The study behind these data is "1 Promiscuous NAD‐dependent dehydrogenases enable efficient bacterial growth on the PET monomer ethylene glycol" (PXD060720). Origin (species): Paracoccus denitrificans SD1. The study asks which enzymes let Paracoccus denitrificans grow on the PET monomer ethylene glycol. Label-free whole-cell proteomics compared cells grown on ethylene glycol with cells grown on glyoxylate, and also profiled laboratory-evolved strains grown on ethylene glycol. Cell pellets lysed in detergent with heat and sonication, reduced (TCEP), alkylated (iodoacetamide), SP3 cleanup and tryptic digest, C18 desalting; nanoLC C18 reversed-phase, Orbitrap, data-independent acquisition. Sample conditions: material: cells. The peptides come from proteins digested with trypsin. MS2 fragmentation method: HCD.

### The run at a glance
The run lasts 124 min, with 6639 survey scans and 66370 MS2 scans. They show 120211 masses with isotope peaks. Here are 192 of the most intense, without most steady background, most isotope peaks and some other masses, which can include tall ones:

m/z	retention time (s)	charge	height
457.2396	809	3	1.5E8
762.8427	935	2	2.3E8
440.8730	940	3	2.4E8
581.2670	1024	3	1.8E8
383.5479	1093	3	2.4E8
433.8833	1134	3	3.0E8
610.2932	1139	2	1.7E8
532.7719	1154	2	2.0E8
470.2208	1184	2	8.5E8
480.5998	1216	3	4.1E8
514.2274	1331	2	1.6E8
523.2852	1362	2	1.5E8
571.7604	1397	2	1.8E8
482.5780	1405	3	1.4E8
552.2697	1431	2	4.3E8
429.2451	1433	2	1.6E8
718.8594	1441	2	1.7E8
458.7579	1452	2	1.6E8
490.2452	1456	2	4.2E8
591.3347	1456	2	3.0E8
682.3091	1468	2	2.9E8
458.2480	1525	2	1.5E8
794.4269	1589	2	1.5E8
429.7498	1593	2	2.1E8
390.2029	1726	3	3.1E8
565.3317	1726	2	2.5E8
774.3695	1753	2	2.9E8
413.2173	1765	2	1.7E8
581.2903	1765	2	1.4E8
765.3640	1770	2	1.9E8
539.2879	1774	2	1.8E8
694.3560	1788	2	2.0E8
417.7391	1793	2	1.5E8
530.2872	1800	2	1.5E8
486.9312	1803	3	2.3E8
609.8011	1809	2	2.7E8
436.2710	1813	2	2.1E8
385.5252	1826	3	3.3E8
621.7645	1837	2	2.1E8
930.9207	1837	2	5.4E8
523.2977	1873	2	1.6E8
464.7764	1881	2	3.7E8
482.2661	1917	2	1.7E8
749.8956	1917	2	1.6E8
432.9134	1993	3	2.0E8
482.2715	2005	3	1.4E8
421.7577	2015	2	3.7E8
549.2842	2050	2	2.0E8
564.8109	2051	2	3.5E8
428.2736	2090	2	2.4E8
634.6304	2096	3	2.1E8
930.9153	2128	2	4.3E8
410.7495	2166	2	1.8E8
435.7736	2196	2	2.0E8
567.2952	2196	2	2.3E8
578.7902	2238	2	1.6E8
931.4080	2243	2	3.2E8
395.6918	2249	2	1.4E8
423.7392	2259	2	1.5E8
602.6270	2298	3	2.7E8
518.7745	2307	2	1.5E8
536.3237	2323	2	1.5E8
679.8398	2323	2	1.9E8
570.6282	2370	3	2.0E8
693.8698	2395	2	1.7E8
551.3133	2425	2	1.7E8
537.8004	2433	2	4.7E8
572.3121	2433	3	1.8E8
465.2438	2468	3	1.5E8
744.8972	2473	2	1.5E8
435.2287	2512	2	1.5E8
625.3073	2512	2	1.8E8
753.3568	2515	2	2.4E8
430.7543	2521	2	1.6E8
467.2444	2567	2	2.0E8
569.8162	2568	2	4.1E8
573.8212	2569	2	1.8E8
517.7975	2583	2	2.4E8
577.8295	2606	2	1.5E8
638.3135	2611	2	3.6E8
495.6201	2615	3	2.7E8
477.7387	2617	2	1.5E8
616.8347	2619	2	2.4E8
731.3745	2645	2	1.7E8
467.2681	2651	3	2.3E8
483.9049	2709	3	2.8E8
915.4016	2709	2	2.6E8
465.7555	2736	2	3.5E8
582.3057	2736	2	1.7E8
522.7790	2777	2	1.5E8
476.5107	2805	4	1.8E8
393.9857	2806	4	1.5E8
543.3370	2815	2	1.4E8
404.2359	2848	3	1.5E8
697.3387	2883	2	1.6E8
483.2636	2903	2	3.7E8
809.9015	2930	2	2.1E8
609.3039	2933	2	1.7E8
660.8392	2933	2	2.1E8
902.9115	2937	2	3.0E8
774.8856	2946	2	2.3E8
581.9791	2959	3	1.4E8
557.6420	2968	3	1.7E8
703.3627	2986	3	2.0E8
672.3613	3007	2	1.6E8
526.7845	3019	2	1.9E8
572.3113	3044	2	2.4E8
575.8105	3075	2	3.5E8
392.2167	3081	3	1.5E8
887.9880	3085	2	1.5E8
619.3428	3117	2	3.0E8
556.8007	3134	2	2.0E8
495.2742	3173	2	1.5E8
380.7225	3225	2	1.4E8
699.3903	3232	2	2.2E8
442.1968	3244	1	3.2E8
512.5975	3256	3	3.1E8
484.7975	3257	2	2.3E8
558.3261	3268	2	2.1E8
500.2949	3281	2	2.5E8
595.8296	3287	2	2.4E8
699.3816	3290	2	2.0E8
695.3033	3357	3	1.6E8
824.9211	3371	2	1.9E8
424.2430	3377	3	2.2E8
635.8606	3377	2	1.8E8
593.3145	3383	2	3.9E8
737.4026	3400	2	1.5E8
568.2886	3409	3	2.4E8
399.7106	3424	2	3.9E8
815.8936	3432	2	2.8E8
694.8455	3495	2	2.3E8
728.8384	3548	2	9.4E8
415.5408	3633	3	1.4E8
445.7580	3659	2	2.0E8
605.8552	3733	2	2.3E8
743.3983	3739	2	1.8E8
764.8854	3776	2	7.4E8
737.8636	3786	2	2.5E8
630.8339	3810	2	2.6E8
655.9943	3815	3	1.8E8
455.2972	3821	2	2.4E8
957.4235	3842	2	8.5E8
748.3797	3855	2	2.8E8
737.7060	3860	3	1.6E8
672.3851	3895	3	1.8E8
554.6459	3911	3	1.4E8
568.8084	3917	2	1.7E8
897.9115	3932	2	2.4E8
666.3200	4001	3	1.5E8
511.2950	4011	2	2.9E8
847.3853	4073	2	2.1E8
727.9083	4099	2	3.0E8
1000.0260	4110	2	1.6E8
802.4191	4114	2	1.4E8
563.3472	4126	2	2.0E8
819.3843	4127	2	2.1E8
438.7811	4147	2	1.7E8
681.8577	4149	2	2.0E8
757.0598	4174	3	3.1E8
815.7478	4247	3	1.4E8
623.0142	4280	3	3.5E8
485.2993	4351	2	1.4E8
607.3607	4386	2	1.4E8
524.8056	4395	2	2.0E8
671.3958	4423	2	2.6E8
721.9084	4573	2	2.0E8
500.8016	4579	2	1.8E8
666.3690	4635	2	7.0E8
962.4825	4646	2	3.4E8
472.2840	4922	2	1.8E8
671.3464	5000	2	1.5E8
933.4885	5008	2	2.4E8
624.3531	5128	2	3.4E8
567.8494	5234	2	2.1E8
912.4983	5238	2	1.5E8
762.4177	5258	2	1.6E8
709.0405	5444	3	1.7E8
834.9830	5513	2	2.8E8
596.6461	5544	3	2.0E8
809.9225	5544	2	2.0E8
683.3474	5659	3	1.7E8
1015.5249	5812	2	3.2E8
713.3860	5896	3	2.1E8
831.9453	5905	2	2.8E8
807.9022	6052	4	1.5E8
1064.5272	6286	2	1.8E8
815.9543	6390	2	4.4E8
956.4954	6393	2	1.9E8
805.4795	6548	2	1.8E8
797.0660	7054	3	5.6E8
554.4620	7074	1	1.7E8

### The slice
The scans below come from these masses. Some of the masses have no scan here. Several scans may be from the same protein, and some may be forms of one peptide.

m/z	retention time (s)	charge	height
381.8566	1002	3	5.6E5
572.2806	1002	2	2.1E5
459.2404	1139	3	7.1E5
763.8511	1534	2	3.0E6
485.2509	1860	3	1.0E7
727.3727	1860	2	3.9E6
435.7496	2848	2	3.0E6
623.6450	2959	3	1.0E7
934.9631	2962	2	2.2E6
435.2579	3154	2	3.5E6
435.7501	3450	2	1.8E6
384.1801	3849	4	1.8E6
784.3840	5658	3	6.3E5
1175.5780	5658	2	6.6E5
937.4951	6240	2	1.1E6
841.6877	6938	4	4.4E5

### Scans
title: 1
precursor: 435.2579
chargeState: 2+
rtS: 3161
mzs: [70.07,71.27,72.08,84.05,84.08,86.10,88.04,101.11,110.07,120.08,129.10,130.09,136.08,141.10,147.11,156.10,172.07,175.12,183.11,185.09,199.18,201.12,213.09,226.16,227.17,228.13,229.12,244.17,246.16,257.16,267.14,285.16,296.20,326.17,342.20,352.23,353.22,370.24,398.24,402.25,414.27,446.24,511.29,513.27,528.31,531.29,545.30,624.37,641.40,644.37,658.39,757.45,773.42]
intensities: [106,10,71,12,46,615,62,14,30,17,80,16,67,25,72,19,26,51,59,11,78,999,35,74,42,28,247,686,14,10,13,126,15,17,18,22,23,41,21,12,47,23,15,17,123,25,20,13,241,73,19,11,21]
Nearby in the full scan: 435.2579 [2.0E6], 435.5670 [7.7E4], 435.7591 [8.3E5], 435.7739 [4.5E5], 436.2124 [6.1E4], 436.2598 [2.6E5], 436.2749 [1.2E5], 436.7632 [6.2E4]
Assigned peaks: y1 +K at 147.11 | y2 +P at 244.17 | y4 +GI at 414.27 | y5 +N at 528.31 | y6 +L at 641.40 | b2 +DL at 229.12 | b3 +L at 342.20 | b5 +NG at 513.27 | y1-H2O at 129.10 | y1-NH3 at 130.09 | y2-H2O at 226.16 | y5-NH3 at 511.29 | y6-NH3 at 624.37 | a1 at 88.04 | a2 at 201.12 | int NG at 172.07 | int LL-CO at 199.18 | int LL at 227.17 | int LN at 228.13 | int LNG at 285.16 | int LLNG at 398.24 | imm P at 70.07 | imm K-NH3 at 84.08 | imm L/I at 86.10 | imm K at 101.11
Best hit: DLLNGIPK (0.99)
Source protein: Cell shape-determining protein MreB (mreB, A1B9A4)

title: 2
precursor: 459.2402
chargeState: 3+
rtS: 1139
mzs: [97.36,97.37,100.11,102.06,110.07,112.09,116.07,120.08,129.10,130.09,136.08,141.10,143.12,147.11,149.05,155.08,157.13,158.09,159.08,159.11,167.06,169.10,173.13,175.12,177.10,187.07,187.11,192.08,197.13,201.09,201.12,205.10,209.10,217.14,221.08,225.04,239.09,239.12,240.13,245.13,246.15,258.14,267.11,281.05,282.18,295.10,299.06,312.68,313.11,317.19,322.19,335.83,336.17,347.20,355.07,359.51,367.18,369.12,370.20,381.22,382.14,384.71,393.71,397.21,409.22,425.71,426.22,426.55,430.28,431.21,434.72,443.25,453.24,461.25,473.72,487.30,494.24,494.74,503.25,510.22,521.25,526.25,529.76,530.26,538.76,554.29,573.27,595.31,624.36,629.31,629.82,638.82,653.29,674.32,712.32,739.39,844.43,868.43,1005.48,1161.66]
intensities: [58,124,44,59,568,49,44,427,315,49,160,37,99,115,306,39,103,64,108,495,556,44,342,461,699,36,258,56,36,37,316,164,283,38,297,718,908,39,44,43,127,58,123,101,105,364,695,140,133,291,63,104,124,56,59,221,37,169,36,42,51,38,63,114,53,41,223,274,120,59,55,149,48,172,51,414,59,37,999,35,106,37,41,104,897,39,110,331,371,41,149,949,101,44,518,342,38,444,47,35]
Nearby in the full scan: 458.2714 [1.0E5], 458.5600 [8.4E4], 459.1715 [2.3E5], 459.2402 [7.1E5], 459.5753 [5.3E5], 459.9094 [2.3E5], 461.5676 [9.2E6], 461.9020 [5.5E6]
Assigned peaks: y1 +R at 175.12 | y2 +A at 246.15 | y3 +A at 317.19 | y4 +I at 430.28 | y5 +G at 487.30 | y6 +H at 624.36 | y6^2 at 312.68 | y7 +D at 739.39 | y7^2 at 370.20 | y8 +E at 868.43 | y8^2 at 434.72 | y9 +H at 1005.48 | y9^2 at 503.25 | y10^2 +A at 538.76 | y10^3 at 359.51 | y11^2 +L at 595.31 | y11^3 at 397.21 | y12^2 +S at 638.82 | y12^3 at 426.22 | b2 +VS at 187.11 | b9^2 at 473.72 | b10^2 +I at 530.26 | y1-NH3 at 158.09 | y8-H2O^2 at 425.71 | y9-H2O^2 at 494.24 | y9-NH3^2 at 494.74 | y10-H2O^2 at 529.76 | y12-H2O^2 at 629.82 | b2-H2O at 169.10 | b3-H2O at 282.18 | b10-H2O^2 at 521.25 | a2 at 159.11 | parent-H2O^3 at 453.24 | int SL-CO at 173.13 | int SL at 201.12 | int AH at 209.10 | int HE at 267.11 | int LAH at 322.19 | int HED at 382.14 | int SLAH at 409.22 | imm E at 102.06 | imm H at 110.07 | imm R-NH3 at 112.09 | y12^3 M+1 at 426.55
Best hit: VSLAHEDHGIAAR (0.99)
Source protein: histidine kinase (Pden_1783, A1B2Y6)

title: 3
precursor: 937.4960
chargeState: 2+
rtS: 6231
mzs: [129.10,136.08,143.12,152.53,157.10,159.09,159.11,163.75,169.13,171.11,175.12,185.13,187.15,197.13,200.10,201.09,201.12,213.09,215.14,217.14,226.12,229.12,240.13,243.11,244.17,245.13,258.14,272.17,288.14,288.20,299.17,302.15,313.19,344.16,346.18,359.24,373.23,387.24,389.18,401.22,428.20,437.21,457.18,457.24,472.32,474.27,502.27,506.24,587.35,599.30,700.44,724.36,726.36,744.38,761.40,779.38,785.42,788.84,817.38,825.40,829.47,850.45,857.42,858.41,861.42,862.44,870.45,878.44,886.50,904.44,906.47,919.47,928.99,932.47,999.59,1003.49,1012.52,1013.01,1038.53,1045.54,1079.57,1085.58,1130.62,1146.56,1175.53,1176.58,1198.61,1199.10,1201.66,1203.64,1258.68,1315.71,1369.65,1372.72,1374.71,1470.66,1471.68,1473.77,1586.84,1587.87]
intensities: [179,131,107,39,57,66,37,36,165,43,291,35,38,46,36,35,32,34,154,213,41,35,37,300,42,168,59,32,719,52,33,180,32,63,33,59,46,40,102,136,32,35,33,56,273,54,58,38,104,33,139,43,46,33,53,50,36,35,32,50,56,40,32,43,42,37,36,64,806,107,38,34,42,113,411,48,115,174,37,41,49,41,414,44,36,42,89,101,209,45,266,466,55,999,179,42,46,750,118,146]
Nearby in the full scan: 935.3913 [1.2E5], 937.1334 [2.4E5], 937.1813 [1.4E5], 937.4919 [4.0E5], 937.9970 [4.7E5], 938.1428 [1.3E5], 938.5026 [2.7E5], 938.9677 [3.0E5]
Assigned peaks: y1 +R at 175.12 | y2 +L at 288.20 | y3 +A at 359.24 | y4 +L at 472.32 | y5 +D at 587.35 | y6 +L at 700.44 | y7 +E at 829.47 | y8 +G at 886.50 | y9 +L at 999.59 | y10 +M at 1130.62 | y11 +A at 1201.66 | y12 +G at 1258.68 | y13 +G at 1315.71 | y14 +G at 1372.72 | y15 +T at 1473.77 | y16 +L at 1586.84 | b2 +GV at 157.10 | b3 +M at 288.14 | b4 +L at 401.22 | b5 +T at 502.27 | y16-NH3^2 at 785.42 | y17-H2O^2 at 850.45 | b9-H2O at 726.36 | a2 at 129.10 | a4 at 373.23 | parent-NH3^2 at 928.99 | int LG-CO at 143.12 | int LG at 171.11 | int LA at 185.13 | int LT-CO at 187.15 | int LT-H2O at 197.13 | int LD-CO at 201.12 | int LT at 215.14 | int ML-CO at 217.14 | int LD at 229.12 | int ML at 245.13 | int MLG at 302.15 | int MLT at 346.18
Best hit: GVMLTGGGAMLGELDLALR (0.99)
Source protein: Cell shape-determining protein MreB (mreB, A1B9A4)

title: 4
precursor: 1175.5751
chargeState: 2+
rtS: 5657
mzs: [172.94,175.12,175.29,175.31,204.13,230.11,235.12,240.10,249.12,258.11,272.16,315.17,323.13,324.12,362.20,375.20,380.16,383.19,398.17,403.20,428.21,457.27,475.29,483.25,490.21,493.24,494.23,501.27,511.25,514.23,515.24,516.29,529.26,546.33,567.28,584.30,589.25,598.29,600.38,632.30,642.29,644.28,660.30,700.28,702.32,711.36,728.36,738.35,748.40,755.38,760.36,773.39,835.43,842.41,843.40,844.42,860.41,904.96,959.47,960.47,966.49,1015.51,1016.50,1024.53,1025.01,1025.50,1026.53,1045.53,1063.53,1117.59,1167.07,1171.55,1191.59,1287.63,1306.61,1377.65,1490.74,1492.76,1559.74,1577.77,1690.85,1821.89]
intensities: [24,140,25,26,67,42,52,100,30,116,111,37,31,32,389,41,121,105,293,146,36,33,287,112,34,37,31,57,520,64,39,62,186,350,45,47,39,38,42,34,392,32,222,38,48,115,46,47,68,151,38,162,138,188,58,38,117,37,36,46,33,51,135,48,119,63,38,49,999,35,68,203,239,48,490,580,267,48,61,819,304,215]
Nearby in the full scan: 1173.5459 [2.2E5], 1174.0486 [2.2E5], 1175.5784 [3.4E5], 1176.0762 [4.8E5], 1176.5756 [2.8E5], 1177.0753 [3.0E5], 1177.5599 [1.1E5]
Assigned peaks: y2 +GK at 204.13 | y4 +GT at 362.20 | y5 +L at 475.29 | y6 +A at 546.33 | y8 +CV at 748.40 | y9 +S at 835.43 | y11 +PM at 1063.53 | y12 +Q at 1191.59 | y13 +D at 1306.61 | y14 +A at 1377.65 | y15 +L at 1490.74 | y16 +S at 1577.77 | y17 +I at 1690.85 | y18 +M at 1821.89 | b2 +EQ at 258.11 | b5 +TGL at 529.26 | b6 +M at 660.30 | b7 +I at 773.39 | b8 +S at 860.41 | b12 at 1287.63 | y5-H2O at 457.27 | y11-H2O at 1045.53 | y16-H2O at 1559.74 | y19-NH3^2 at 959.47 | b2-H2O at 240.10 | b4-H2O at 398.17 | b5-H2O at 511.25 | b6-H2O at 642.29 | b7-H2O at 755.38 | b8-H2O at 842.41 | b8-NH3 at 843.40 | b10-H2O at 1026.53 | a2 at 230.11 | a5 at 501.27 | a6 at 632.30 | parent-NH3^2 at 1167.07 | int TGL at 272.16 | int TGLM at 403.20 | int PMSCVA at 589.25
Best hit: EQTGLMISLADQPMSCVALGTGK (0.90)
Source protein: Cell shape-determining protein MreB (mreB, A1B9A4)

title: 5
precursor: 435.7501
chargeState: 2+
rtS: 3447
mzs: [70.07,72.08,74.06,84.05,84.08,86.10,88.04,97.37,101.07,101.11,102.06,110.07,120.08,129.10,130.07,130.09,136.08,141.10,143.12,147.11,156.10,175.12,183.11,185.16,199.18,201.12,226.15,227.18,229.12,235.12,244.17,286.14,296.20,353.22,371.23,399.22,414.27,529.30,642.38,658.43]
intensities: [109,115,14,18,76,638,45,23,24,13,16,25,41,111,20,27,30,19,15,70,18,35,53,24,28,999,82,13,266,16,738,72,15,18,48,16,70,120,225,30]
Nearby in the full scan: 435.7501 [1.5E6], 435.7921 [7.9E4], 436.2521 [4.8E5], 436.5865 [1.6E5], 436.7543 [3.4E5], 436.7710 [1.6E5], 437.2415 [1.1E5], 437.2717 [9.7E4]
Compared with scan 1, this peptide measures about 0.98 Da heavier. Shared peaks include that scan's b2, y1, y2 and y4. Moved by the same mass: that scan's y5 to 529.30, y6 to 642.38.
Assigned peaks: y1 +K at 147.11 | y2 +P at 244.17 | y4 +GI at 414.27 | y5 +N(+0.98) at 529.30 | y6 +L at 642.38 | b2 +DL at 229.12 | y1-H2O at 129.10 | y1-NH3 at 130.09 | y2-H2O at 226.15 | a1 at 88.04 | a2 at 201.12 | int LL-CO at 199.18 | int LL at 227.18 | int LN(+0.98)G at 286.14 | int LLN(+0.98)G at 399.22 | imm P at 70.07 | imm K-NH3 at 84.08 | imm L/I at 86.10 | imm K at 101.11
Best hit: DLLN(+0.98)GIPK (0.99)
Source protein: Cell shape-determining protein MreB (mreB, A1B9A4)

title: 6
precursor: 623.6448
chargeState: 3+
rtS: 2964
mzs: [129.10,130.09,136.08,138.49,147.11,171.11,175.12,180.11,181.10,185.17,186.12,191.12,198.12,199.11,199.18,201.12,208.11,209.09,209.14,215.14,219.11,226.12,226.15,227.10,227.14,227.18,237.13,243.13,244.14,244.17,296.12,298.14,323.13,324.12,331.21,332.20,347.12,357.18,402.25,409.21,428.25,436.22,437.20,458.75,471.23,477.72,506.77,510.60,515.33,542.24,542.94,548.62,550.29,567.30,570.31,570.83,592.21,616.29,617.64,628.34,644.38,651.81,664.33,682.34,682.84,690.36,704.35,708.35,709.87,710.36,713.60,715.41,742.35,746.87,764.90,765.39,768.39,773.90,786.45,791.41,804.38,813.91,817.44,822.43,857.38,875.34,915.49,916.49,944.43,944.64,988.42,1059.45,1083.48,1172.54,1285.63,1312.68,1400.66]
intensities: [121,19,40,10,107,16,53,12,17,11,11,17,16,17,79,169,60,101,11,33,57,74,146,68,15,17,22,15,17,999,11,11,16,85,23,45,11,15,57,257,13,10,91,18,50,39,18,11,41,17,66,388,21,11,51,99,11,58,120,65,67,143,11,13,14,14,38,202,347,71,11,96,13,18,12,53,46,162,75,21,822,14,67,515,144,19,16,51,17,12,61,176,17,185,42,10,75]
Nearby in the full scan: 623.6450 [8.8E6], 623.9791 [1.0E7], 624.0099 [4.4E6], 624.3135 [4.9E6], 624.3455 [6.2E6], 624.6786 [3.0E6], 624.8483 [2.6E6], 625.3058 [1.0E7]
Assigned peaks: y1 +R at 175.12 | y3 +GV at 331.21 | y4 +A at 402.25 | y5 +L at 515.33 | y6 +E at 644.38 | y7 +A at 715.41 | y8 +A at 786.45 | y9 +E at 915.49 | y10^2 +P at 506.77 | b2 +HV at 237.13 | b4 +YA at 471.23 | b5 +V at 570.31 | b7 +GD at 742.35 | b8 +D at 857.38 | b9^2 +P at 477.72 | b10 +E at 1083.48 | b10^2 at 542.24 | a2 at 209.14 | parent-H2O^3 at 617.64 | imm Y at 136.08
Best hit: HVYAVGDDPEAAELAGVR (0.90)
Source protein: Fructose ABC transporter membrane protein / mannose ABC transporter membrane protein / ribose ABC transporter membrane protein (Pden_0504, A1AZC2)

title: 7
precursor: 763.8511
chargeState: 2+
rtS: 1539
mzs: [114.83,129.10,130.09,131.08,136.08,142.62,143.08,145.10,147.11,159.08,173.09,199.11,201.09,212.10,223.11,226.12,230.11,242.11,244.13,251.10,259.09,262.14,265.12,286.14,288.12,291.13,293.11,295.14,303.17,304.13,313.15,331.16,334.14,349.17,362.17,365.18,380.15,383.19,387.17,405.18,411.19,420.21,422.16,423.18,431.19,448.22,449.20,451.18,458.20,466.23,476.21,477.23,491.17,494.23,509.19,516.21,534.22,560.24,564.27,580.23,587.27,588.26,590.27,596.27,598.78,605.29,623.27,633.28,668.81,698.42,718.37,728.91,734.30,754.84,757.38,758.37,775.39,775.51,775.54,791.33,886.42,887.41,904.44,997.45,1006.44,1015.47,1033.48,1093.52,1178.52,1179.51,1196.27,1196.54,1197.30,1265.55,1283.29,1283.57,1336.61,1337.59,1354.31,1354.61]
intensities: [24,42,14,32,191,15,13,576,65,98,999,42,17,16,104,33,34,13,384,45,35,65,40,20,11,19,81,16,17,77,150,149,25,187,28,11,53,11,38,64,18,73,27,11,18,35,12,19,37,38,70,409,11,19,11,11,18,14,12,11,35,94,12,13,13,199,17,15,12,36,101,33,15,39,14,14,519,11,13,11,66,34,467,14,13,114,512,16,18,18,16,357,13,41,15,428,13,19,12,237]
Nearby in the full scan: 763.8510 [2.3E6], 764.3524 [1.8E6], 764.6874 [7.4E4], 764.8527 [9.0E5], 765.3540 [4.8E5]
Assigned peaks: y1 +K at 147.11 | y2 +D at 262.14 | y3 +S at 349.17 | y4 +A at 420.21 | y5 +G at 477.23 | y6 +Q at 605.29 | y7 +L at 718.37 | y8 +G at 775.39 | y9 +E at 904.44 | y10 +E at 1033.48 | y11 +Y at 1196.54 | y11^2 at 598.78 | y12 +S at 1283.57 | y13 +A at 1354.61 | b2 +TA at 173.09 | b3 +A at 244.13 | b4 +S at 331.16 | b5 +Y at 494.23 | b6 +E at 623.27 | b12 at 1178.52 | y1-H2O at 129.10 | y1-NH3 at 130.09 | y6-NH3 at 588.26 | y8-H2O at 757.38 | y8-NH3 at 758.37 | y9-H2O at 886.42 | y9-NH3 at 887.41 | y10-H2O at 1015.47 | y11-NH3 at 1179.51 | y12-H2O^2 at 633.28 | y13-H2O at 1336.61 | y13-NH3 at 1337.59 | y13-H2O^2 at 668.81 | b3-H2O at 226.12 | b4-H2O at 313.15 | b5-H2O at 476.21 | b7-H2O at 734.30 | b8-H2O at 791.33 | a2 at 145.10 | a4 at 303.17 | a5 at 466.23 | parent-H2O^2 at 754.84 | int AS-CO at 131.08 | int AA at 143.08 | int AS at 159.08 | int AAS-H2O at 212.10 | int SY-CO at 223.11 | int AAS at 230.11 | int SY at 251.10 | int EE at 259.09 | int YE-CO at 265.12 | int YE at 293.11 | int SYE at 380.15 | int YEE at 422.16 | int ASYE at 451.18 | int SYEE at 509.19 | imm Y at 136.08
Best hit: TAASYEEGLQGASDK (0.99)
Source protein: Fructose ABC transporter membrane protein / mannose ABC transporter membrane protein / ribose ABC transporter membrane protein (Pden_0504, A1AZC2)

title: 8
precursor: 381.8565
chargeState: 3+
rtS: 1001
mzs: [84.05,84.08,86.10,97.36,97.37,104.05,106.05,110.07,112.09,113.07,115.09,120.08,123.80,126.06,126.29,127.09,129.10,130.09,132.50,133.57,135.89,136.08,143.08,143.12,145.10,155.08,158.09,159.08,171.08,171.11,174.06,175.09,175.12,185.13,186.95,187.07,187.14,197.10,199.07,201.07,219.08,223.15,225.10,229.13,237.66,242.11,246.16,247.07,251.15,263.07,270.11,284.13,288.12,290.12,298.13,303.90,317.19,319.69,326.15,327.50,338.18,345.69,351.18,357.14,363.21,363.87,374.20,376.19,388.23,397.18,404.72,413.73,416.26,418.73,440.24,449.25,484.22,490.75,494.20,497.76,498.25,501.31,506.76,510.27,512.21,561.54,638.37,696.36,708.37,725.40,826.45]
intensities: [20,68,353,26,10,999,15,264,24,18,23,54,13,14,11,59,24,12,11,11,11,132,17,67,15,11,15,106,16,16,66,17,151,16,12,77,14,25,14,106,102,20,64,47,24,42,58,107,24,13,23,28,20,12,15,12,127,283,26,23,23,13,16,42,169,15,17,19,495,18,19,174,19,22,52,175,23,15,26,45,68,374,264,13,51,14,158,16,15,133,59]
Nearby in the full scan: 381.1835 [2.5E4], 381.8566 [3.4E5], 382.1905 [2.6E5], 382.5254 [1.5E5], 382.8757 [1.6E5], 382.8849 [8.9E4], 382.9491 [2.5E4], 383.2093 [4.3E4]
Assigned peaks: y1 +R at 175.12 | y2 +A at 246.16 | y3 +A at 317.19 | y4 +A at 388.23 | y5 +I at 501.31 | y6 +H at 638.37 | y6^2 at 319.69 | y7 +S at 725.40 | y7^2 at 363.21 | y8 +T at 826.45 | y8^2 at 413.73 | y9^2 +A at 449.25 | y10^2 +D at 506.76 | b2 +MD at 247.07 | y1-NH3 at 158.09 | y2-NH3 at 229.13 | y7-NH3 at 708.37 | y8-H2O^2 at 404.72 | y9-H2O^2 at 440.24 | y10-H2O^2 at 497.76 | a2 at 219.08 | int AA-CO at 115.09 | int AA at 143.08 | int DA-CO at 159.08 | int IA at 185.13 | int DA at 187.07 | int SH-CO at 197.10 | int HI-CO at 223.15 | int SH at 225.10 | int HI at 251.15 | int DAT-H2O at 270.11 | int DAT at 288.12 | int TSH at 326.15 | int SHI at 338.18 | int ATSH at 397.18 | imm L/I at 86.10 | imm M at 104.05 | imm H at 110.07 | imm R-NH3 at 112.09
Best hit: MDATSHIAAAR (0.99)
Source protein: histidine kinase (Pden_1783, A1B2Y6)

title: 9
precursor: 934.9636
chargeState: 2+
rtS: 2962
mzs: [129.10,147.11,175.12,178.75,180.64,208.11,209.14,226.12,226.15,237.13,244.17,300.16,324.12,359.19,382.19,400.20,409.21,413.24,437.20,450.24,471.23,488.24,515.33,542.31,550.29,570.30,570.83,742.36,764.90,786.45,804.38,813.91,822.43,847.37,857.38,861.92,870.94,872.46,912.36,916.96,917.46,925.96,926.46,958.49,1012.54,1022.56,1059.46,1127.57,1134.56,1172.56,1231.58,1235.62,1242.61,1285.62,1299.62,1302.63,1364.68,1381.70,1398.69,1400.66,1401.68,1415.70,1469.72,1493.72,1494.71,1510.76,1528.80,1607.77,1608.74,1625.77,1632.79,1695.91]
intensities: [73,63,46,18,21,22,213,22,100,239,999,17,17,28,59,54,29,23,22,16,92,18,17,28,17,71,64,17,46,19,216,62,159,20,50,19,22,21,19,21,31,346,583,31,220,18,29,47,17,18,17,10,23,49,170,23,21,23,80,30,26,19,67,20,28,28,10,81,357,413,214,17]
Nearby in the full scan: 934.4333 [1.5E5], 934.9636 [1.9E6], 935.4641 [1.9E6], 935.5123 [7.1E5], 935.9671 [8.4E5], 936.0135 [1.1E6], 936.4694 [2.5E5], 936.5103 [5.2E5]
The same neutral mass as scan 6, at another charge and at about the same time. Recurring here: scan 6's b2, b4, b5, b7, b8, y1, y5 and y8.
Assigned peaks: y1 +R at 175.12 | y5 at 515.33 | y8 +AAE at 786.45 | y10 +PE at 1012.54 | y11 +D at 1127.57 | y12 +D at 1242.61 | y13 +G at 1299.62 | y14 +V at 1398.69 | y15 +A at 1469.72 | y16 +Y at 1632.79 | b2 +HV at 237.13 | b3 +Y at 400.20 | b4 +A at 471.23 | b5 +V at 570.30 | b7 +GD at 742.36 | b8 +D at 857.38 | b3-H2O at 382.19 | a2 at 209.14 | a5 at 542.31 | parent-H2O^2 at 925.96 | parent-NH3^2 at 926.46
Best hit: HVYAVGDDPEAAELAGVR (0.99)
Source protein: Fructose ABC transporter membrane protein / mannose ABC transporter membrane protein / ribose ABC transporter membrane protein (Pden_0504, A1AZC2)
Further peaks fit a co-eluting peptide: QPDILALRDETEEDPK, 2+, precursor 934.97. Ions: y1 at 147.11 | b2 at 226.12 | y2 at 244.17 | y3 at 359.19 | y4 at 488.24 | y7 at 847.37 | b9 at 1022.56 | y10 at 1231.58 | b12 at 1381.70 | y12 at 1415.70 | b14 at 1625.77

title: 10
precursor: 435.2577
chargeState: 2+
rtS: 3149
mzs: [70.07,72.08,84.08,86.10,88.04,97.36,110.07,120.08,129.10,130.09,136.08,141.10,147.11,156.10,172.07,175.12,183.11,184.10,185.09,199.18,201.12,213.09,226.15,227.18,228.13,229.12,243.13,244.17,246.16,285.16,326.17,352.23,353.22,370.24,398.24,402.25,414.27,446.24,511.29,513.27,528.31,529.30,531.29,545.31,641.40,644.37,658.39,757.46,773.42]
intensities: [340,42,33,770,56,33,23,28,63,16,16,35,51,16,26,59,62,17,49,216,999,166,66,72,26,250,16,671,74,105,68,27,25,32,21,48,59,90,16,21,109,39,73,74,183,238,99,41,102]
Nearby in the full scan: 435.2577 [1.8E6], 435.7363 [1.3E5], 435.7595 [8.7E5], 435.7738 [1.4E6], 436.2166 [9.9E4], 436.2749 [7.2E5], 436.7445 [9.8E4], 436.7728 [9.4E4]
Same precursor as scan 1 and at about the same time. The peaks in common include scan 1's b2, b5, y1, y2, y4, y5 and y6.
Assigned peaks: y1 +K at 147.11 | y2 +P at 244.17 | y4 +GI at 414.27 | y5 +N at 528.31 | y6 +L at 641.40 | b2 +DL at 229.12 | b5 +LNG at 513.27 | y1-H2O at 129.10 | y1-NH3 at 130.09 | y2-H2O at 226.15 | y5-NH3 at 511.29 | a1 at 88.04 | a2 at 201.12 | int NG at 172.07 | int LN at 228.13 | int LNG at 285.16 | int LLNG at 398.24 | imm P at 70.07 | imm K-NH3 at 84.08 | imm L/I at 86.10
Best hit: DLLNGIPK (0.99)
Source protein: Cell shape-determining protein MreB (mreB, A1B9A4)
Further peaks fit a co-eluting peptide: LLLEINR, 2+, precursor 435.77. Ions: y1 at 175.12 | b2 at 227.18 | y3 at 402.25 | y4 at 531.29 | y5 at 644.37 | y6 at 757.46

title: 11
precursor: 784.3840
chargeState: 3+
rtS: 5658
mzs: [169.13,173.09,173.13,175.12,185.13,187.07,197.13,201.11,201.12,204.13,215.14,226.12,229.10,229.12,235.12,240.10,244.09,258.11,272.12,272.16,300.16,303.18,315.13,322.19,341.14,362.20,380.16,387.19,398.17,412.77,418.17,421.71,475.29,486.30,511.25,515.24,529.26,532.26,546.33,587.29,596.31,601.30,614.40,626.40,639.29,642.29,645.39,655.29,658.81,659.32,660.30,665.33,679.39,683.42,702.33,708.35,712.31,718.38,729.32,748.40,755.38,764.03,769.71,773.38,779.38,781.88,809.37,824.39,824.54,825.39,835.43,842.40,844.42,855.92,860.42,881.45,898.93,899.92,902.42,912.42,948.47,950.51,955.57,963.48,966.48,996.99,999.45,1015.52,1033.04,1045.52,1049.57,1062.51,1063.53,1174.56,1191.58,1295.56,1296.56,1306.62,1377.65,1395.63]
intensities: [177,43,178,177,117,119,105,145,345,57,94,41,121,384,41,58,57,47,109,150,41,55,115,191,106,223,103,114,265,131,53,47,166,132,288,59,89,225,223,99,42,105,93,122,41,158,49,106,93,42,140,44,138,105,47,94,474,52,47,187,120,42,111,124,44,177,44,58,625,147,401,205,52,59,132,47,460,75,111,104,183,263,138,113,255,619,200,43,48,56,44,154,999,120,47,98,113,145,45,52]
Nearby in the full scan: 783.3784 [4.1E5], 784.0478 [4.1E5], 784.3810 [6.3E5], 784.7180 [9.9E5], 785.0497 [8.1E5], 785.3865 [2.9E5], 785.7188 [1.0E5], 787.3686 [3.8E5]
Assigned peaks: y2 +GK at 204.13 | y4 +GT at 362.20 | y5 +L at 475.29 | y6 +A at 546.33 | y7 +V at 645.39 | y8 +C at 748.40 | y9 +S at 835.43 | y10 +M at 966.48 | y11 +P at 1063.53 | y12 +Q at 1191.58 | y13 +D at 1306.62 | y14 +A at 1377.65 | b2 +EQ at 258.11 | b5 +TGL at 529.26 | b6 +M at 660.30 | b7 +I at 773.38 | b8 +S at 860.42 | y4-NH3^2 at 173.09 | y10-H2O at 948.47 | y11-H2O at 1045.52 | y12-NH3 at 1174.56 | y12-H2O^2 at 587.29 | b2-H2O at 240.10 | b3-H2O at 341.14 | b4-H2O at 398.17 | b5-H2O at 511.25 | b6-H2O at 642.29 | b7-H2O at 755.38 | b8-H2O at 842.40 | int TGL at 272.16 | int LAD at 300.16 | int ADQ at 315.13 | int SLAD at 387.19
Best hit: EQTGLMISLADQPMSCVALGTGK as its M+1 isotope (0.90)
Source protein: Cell shape-determining protein MreB (mreB, A1B9A4)

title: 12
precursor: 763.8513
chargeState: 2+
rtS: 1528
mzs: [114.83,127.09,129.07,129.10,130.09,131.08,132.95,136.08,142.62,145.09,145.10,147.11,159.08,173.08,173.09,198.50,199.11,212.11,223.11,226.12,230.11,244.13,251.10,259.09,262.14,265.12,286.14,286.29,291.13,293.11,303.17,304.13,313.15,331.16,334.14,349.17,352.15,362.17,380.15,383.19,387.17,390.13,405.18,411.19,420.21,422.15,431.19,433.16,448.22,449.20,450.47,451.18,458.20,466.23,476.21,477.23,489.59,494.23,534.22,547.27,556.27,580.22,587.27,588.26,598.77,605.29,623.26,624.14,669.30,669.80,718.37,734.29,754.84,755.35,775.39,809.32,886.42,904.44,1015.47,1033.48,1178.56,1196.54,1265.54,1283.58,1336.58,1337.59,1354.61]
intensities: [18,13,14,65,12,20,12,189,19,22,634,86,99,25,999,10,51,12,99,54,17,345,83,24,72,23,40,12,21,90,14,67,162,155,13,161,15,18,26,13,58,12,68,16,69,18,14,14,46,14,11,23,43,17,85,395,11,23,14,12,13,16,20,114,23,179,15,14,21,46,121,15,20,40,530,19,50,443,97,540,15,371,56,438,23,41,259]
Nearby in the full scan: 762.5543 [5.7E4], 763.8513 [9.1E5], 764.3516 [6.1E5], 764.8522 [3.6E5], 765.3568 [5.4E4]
Same precursor as scan 7 and at about the same time. The peaks in common include scan 7's y7, y8, y9, y10, y11, y11^2, y12 and y13.
Assigned peaks: y1 +K at 147.11 | y2 +D at 262.14 | y3 +S at 349.17 | y4 +A at 420.21 | y5 +G at 477.23 | y6 +Q at 605.29 | y7 +L at 718.37 | y8 +G at 775.39 | y9 +E at 904.44 | y10 +E at 1033.48 | y11 +Y at 1196.54 | y11^2 at 598.77 | y12 +S at 1283.58 | y13 +A at 1354.61 | b2 +TA at 173.09 | b3 +A at 244.13 | b4 +S at 331.16 | b5 +Y at 494.23 | b6 +E at 623.26 | y1-H2O at 129.10 | y1-NH3 at 130.09 | y6-NH3 at 588.26 | y10-H2O at 1015.47 | y13-NH3 at 1337.59 | y13-NH3^2 at 669.30 | b3-H2O at 226.12 | b4-H2O at 313.15 | b5-H2O at 476.21 | b7-H2O at 734.29 | a2 at 145.10 | a4 at 303.17 | a5 at 466.23 | parent-H2O^2 at 754.84 | int GA at 129.07 | int AS-CO at 131.08 | int AS at 159.08 | int SY-CO at 223.11 | int AAS at 230.11 | int SY at 251.10 | int EE at 259.09 | int YE-CO at 265.12 | int YE at 293.11 | int SYE at 380.15 | int YEE at 422.15 | int ASYE at 451.18 | imm Y at 136.08
Best hit: TAASYEEGLQGASDK (0.99)
Source protein: Fructose ABC transporter membrane protein / mannose ABC transporter membrane protein / ribose ABC transporter membrane protein (Pden_0504, A1AZC2)

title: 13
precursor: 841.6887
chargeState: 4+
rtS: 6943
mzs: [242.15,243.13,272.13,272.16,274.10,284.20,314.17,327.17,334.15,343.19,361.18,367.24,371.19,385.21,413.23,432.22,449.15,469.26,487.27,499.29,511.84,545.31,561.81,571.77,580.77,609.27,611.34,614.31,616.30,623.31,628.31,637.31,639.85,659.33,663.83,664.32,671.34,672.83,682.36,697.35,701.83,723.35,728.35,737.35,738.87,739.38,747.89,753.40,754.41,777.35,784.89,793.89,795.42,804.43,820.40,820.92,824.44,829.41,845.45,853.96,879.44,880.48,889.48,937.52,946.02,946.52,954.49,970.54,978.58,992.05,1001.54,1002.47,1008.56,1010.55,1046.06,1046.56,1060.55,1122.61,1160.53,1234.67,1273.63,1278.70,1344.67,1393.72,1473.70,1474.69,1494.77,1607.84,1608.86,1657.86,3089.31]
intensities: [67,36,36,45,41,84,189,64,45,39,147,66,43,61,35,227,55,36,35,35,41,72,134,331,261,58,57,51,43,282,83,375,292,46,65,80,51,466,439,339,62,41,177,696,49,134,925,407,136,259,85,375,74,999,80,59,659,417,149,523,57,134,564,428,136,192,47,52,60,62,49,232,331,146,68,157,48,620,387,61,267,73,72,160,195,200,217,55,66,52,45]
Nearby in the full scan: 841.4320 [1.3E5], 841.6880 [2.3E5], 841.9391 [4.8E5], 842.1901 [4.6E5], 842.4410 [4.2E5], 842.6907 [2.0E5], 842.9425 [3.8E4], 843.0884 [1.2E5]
Assigned peaks: y3 +GER at 361.18 | y4 +A at 432.22 | y5 +L at 545.31 | y6 +H at 682.36 | y7 +A at 753.40 | y8 +A at 824.44 | y9 +L at 937.52 | y9^2 at 469.26 | y10 +A at 1008.56 | y11 +N at 1122.61 | y11^2 at 561.81 | y12^2 +V at 611.34 | y13 +G at 1278.70 | y13^2 at 639.85 | y14 +D at 1393.72 | y14^2 at 697.35 | y15 +T at 1494.77 | y15^2 at 747.89 | y16 +L at 1607.84 | y16^2 at 804.43 | y17^2 +V at 853.96 | y18^2 +A at 889.48 | y19^2 +L at 946.02 | y20^2 +E at 1010.55 | y21^2 +A at 1046.06 | y23^3 +GL at 754.41 | b6 at 609.27 | b8 +PA at 777.35 | b10 +PQ at 1002.47 | b12 +TG at 1160.53 | b12^2 at 580.77 | b13 +L at 1273.63 | b13^2 at 637.31 | b14 +A at 1344.67 | b14^2 at 672.83 | b15 +E at 1473.70 | b15^2 at 737.35 | b16^2 +L at 793.89 | b17^2 +A at 829.41 | y15-H2O^2 at 738.87 | y15-NH3^2 at 739.38 | y16-H2O^2 at 795.42 | y17-NH3^2 at 845.45 | y18-H2O^2 at 880.48 | y20-H2O^2 at 1001.54 | b12-H2O^2 at 571.77 | b13-H2O^2 at 628.31 | b14-H2O^2 at 663.83 | b14-NH3^2 at 664.32 | b15-H2O^2 at 728.35 | b16-H2O^2 at 784.89 | b17-H2O^2 at 820.40 | int GLA at 242.15 | int EL at 243.13 | int DGV at 272.13 | int TGL at 272.16 | int TDG at 274.10 | int LAV at 284.20 | int LAE at 314.17 | int PQT at 327.17 | int TGLA at 343.19 | int GLAE at 371.19 | int AELA at 385.21 | y19^2 M+1 at 946.52 | y21^2 M+1 at 1046.56 | b15 M+1 at 1474.69 | y16 M+1 at 1608.86
Best hit: AGDLDHPAPQTGLAELAVLTDGVNALAAHLAGER (0.99)
Source protein: histidine kinase (Pden_1783, A1B2Y6)

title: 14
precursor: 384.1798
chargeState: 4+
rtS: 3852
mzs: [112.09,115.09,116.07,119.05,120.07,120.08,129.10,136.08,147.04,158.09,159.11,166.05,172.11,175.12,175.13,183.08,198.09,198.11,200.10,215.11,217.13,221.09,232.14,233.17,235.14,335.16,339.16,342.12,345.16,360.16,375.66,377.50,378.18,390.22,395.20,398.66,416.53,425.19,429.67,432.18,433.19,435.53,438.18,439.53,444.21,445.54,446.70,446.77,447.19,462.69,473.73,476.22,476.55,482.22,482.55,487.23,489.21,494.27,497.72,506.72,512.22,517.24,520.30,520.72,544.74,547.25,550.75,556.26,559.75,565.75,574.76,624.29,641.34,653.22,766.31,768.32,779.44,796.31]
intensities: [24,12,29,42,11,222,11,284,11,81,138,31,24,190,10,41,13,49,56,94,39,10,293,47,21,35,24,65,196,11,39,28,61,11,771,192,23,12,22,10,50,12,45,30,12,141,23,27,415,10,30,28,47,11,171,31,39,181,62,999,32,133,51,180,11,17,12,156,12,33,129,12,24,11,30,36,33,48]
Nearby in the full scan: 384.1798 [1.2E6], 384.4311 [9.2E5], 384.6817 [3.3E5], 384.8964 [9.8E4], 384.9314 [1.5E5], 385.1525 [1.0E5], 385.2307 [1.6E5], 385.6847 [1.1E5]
Assigned peaks: no ion series assigned
Best hit: no peptide assigned

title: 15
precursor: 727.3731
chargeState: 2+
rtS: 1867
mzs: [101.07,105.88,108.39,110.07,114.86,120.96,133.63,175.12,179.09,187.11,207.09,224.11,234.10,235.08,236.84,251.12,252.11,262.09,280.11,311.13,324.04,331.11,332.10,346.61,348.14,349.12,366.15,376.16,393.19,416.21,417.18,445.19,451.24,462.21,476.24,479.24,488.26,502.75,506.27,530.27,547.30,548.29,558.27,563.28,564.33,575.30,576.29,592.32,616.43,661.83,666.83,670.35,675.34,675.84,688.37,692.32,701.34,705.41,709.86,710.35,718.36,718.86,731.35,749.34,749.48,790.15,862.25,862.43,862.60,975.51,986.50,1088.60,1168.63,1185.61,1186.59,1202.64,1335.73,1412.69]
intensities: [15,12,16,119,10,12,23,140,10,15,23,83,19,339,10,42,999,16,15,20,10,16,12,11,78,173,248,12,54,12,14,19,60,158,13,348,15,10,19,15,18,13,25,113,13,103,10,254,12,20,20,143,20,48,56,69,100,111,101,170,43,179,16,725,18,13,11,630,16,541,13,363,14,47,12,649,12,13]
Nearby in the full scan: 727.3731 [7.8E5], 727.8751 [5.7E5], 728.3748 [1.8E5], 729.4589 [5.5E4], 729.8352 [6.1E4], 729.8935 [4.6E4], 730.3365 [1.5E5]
Assigned peaks: y1 +R at 175.12 | y4 +TAE at 476.24 | y5 +S at 563.28 | y6 +E at 692.32 | y7 +G at 749.34 | y8 +I at 862.43 | y9 +L at 975.51 | y9^2 at 488.26 | y10 +L at 1088.60 | y11 +N at 1202.64 | y12^2 +H at 670.35 | b2 +NH at 252.11 | b3 +N at 366.15 | b4 +L at 479.24 | b5 +L at 592.32 | b6 +I at 705.41 | y11-NH3 at 1185.61 | y12-NH3^2 at 661.83 | b2-H2O at 234.10 | b2-NH3 at 235.08 | b3-H2O at 348.14 | b3-NH3 at 349.12 | b4-NH3 at 462.21 | b5-NH3 at 575.30 | b6-NH3 at 688.37 | a2 at 224.11 | a4 at 451.24 | parent-H2O^2 at 718.36 | parent-NH3^2 at 718.86 | imm H at 110.07
Best hit: NHNLLIGESTAER (0.99)
Source protein: Cell shape-determining protein MreB (mreB, A1B9A4)

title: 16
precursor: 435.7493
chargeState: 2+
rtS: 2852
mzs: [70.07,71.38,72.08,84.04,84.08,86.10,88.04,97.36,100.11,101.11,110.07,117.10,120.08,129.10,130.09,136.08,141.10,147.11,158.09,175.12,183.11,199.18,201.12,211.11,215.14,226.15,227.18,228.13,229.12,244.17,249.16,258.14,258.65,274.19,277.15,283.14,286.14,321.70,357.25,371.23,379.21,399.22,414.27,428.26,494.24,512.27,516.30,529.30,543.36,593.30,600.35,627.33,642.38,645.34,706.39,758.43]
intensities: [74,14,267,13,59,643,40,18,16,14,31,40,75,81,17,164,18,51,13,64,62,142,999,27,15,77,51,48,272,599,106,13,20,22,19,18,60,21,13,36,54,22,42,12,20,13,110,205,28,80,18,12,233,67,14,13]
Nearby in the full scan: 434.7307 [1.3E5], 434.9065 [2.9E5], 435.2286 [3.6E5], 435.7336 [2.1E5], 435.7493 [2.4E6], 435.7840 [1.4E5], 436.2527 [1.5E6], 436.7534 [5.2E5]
The same precursor as scan 5, but 10 min earlier. Recurring here: scan 5's b2, y1, y2, y4, y5 and y6.
Assigned peaks: y1 +K at 147.11 | y2 +P at 244.17 | y3 +I at 357.25 | y4 +G at 414.27 | y5 +N(+0.98) at 529.30 | y6 +L at 642.38 | y6^2 at 321.70 | b2 +DL at 229.12 | b6 at 627.33 | y1-H2O at 129.10 | y1-NH3 at 130.09 | y2-H2O at 226.15 | y5-NH3 at 512.27 | b2-H2O at 211.11 | a1 at 88.04 | a2 at 201.12 | int LL-CO at 199.18 | int LL at 227.18 | int LN(+0.98)G at 286.14 | int LLN(+0.98)G at 399.22 | imm P at 70.07 | imm K-NH3 at 84.08 | imm L/I at 86.10 | imm K at 101.11
Best hit: DLLN(+0.98)GIPK (0.99)
Source protein: Cell shape-determining protein MreB (mreB, A1B9A4)

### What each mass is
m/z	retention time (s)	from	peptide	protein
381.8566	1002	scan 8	MDATSHIAAAR	histidine kinase (A1B2Y6)
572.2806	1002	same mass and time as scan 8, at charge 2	MDATSHIAAAR	histidine kinase (A1B2Y6)
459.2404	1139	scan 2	VSLAHEDHGIAAR	histidine kinase (A1B2Y6)
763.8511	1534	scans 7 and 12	TAASYEEGLQGASDK	Fructose ABC transporter membrane protein / mannose ABC transporter membrane protein / ribose ABC transporter membrane protein (A1AZC2)
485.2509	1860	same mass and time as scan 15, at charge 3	NHNLLIGESTAER	mreB
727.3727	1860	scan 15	NHNLLIGESTAER	mreB
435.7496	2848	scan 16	DLLN(+0.98)GIPK	mreB
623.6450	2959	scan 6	HVYAVGDDPEAAELAGVR	Fructose ABC transporter membrane protein / mannose ABC transporter membrane protein / ribose ABC transporter membrane protein (A1AZC2)
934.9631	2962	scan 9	HVYAVGDDPEAAELAGVR	Fructose ABC transporter membrane protein / mannose ABC transporter membrane protein / ribose ABC transporter membrane protein (A1AZC2)
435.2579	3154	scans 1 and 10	DLLNGIPK	mreB
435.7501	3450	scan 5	DLLN(+0.98)GIPK	mreB
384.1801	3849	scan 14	not assigned	-
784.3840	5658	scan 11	EQTGLMISLADQPMSCVALGTGK as its M+1 isotope	mreB
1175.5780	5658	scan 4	EQTGLMISLADQPMSCVALGTGK	mreB
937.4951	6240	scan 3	GVMLTGGGAMLGELDLALR	mreB
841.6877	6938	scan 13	AGDLDHPAPQTGLAELAVLTDGVNALAAHLAGER	histidine kinase (A1B2Y6)

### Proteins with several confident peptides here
- Scans 1, 3, 4, 5, 10, 11, 15 and 16: 4 peptides of Cell shape-determining protein MreB (mreB, A1B9A4). These scans cover residues 222-234, 259-266 and 309-350 of its 366 residues.
- Scans 2, 8 and 13: 3 peptides of histidine kinase (Pden_1783, A1B2Y6). These scans cover residues 1-11, 213-246 and 397-409 of its 468 residues.
- Scans 6, 7, 9 and 12: 2 peptides of Fructose ABC transporter membrane protein / mannose ABC transporter membrane protein / ribose ABC transporter membrane protein (Pden_0504, A1AZC2). These scans cover residues 7-21 and 228-245 of its 357 residues.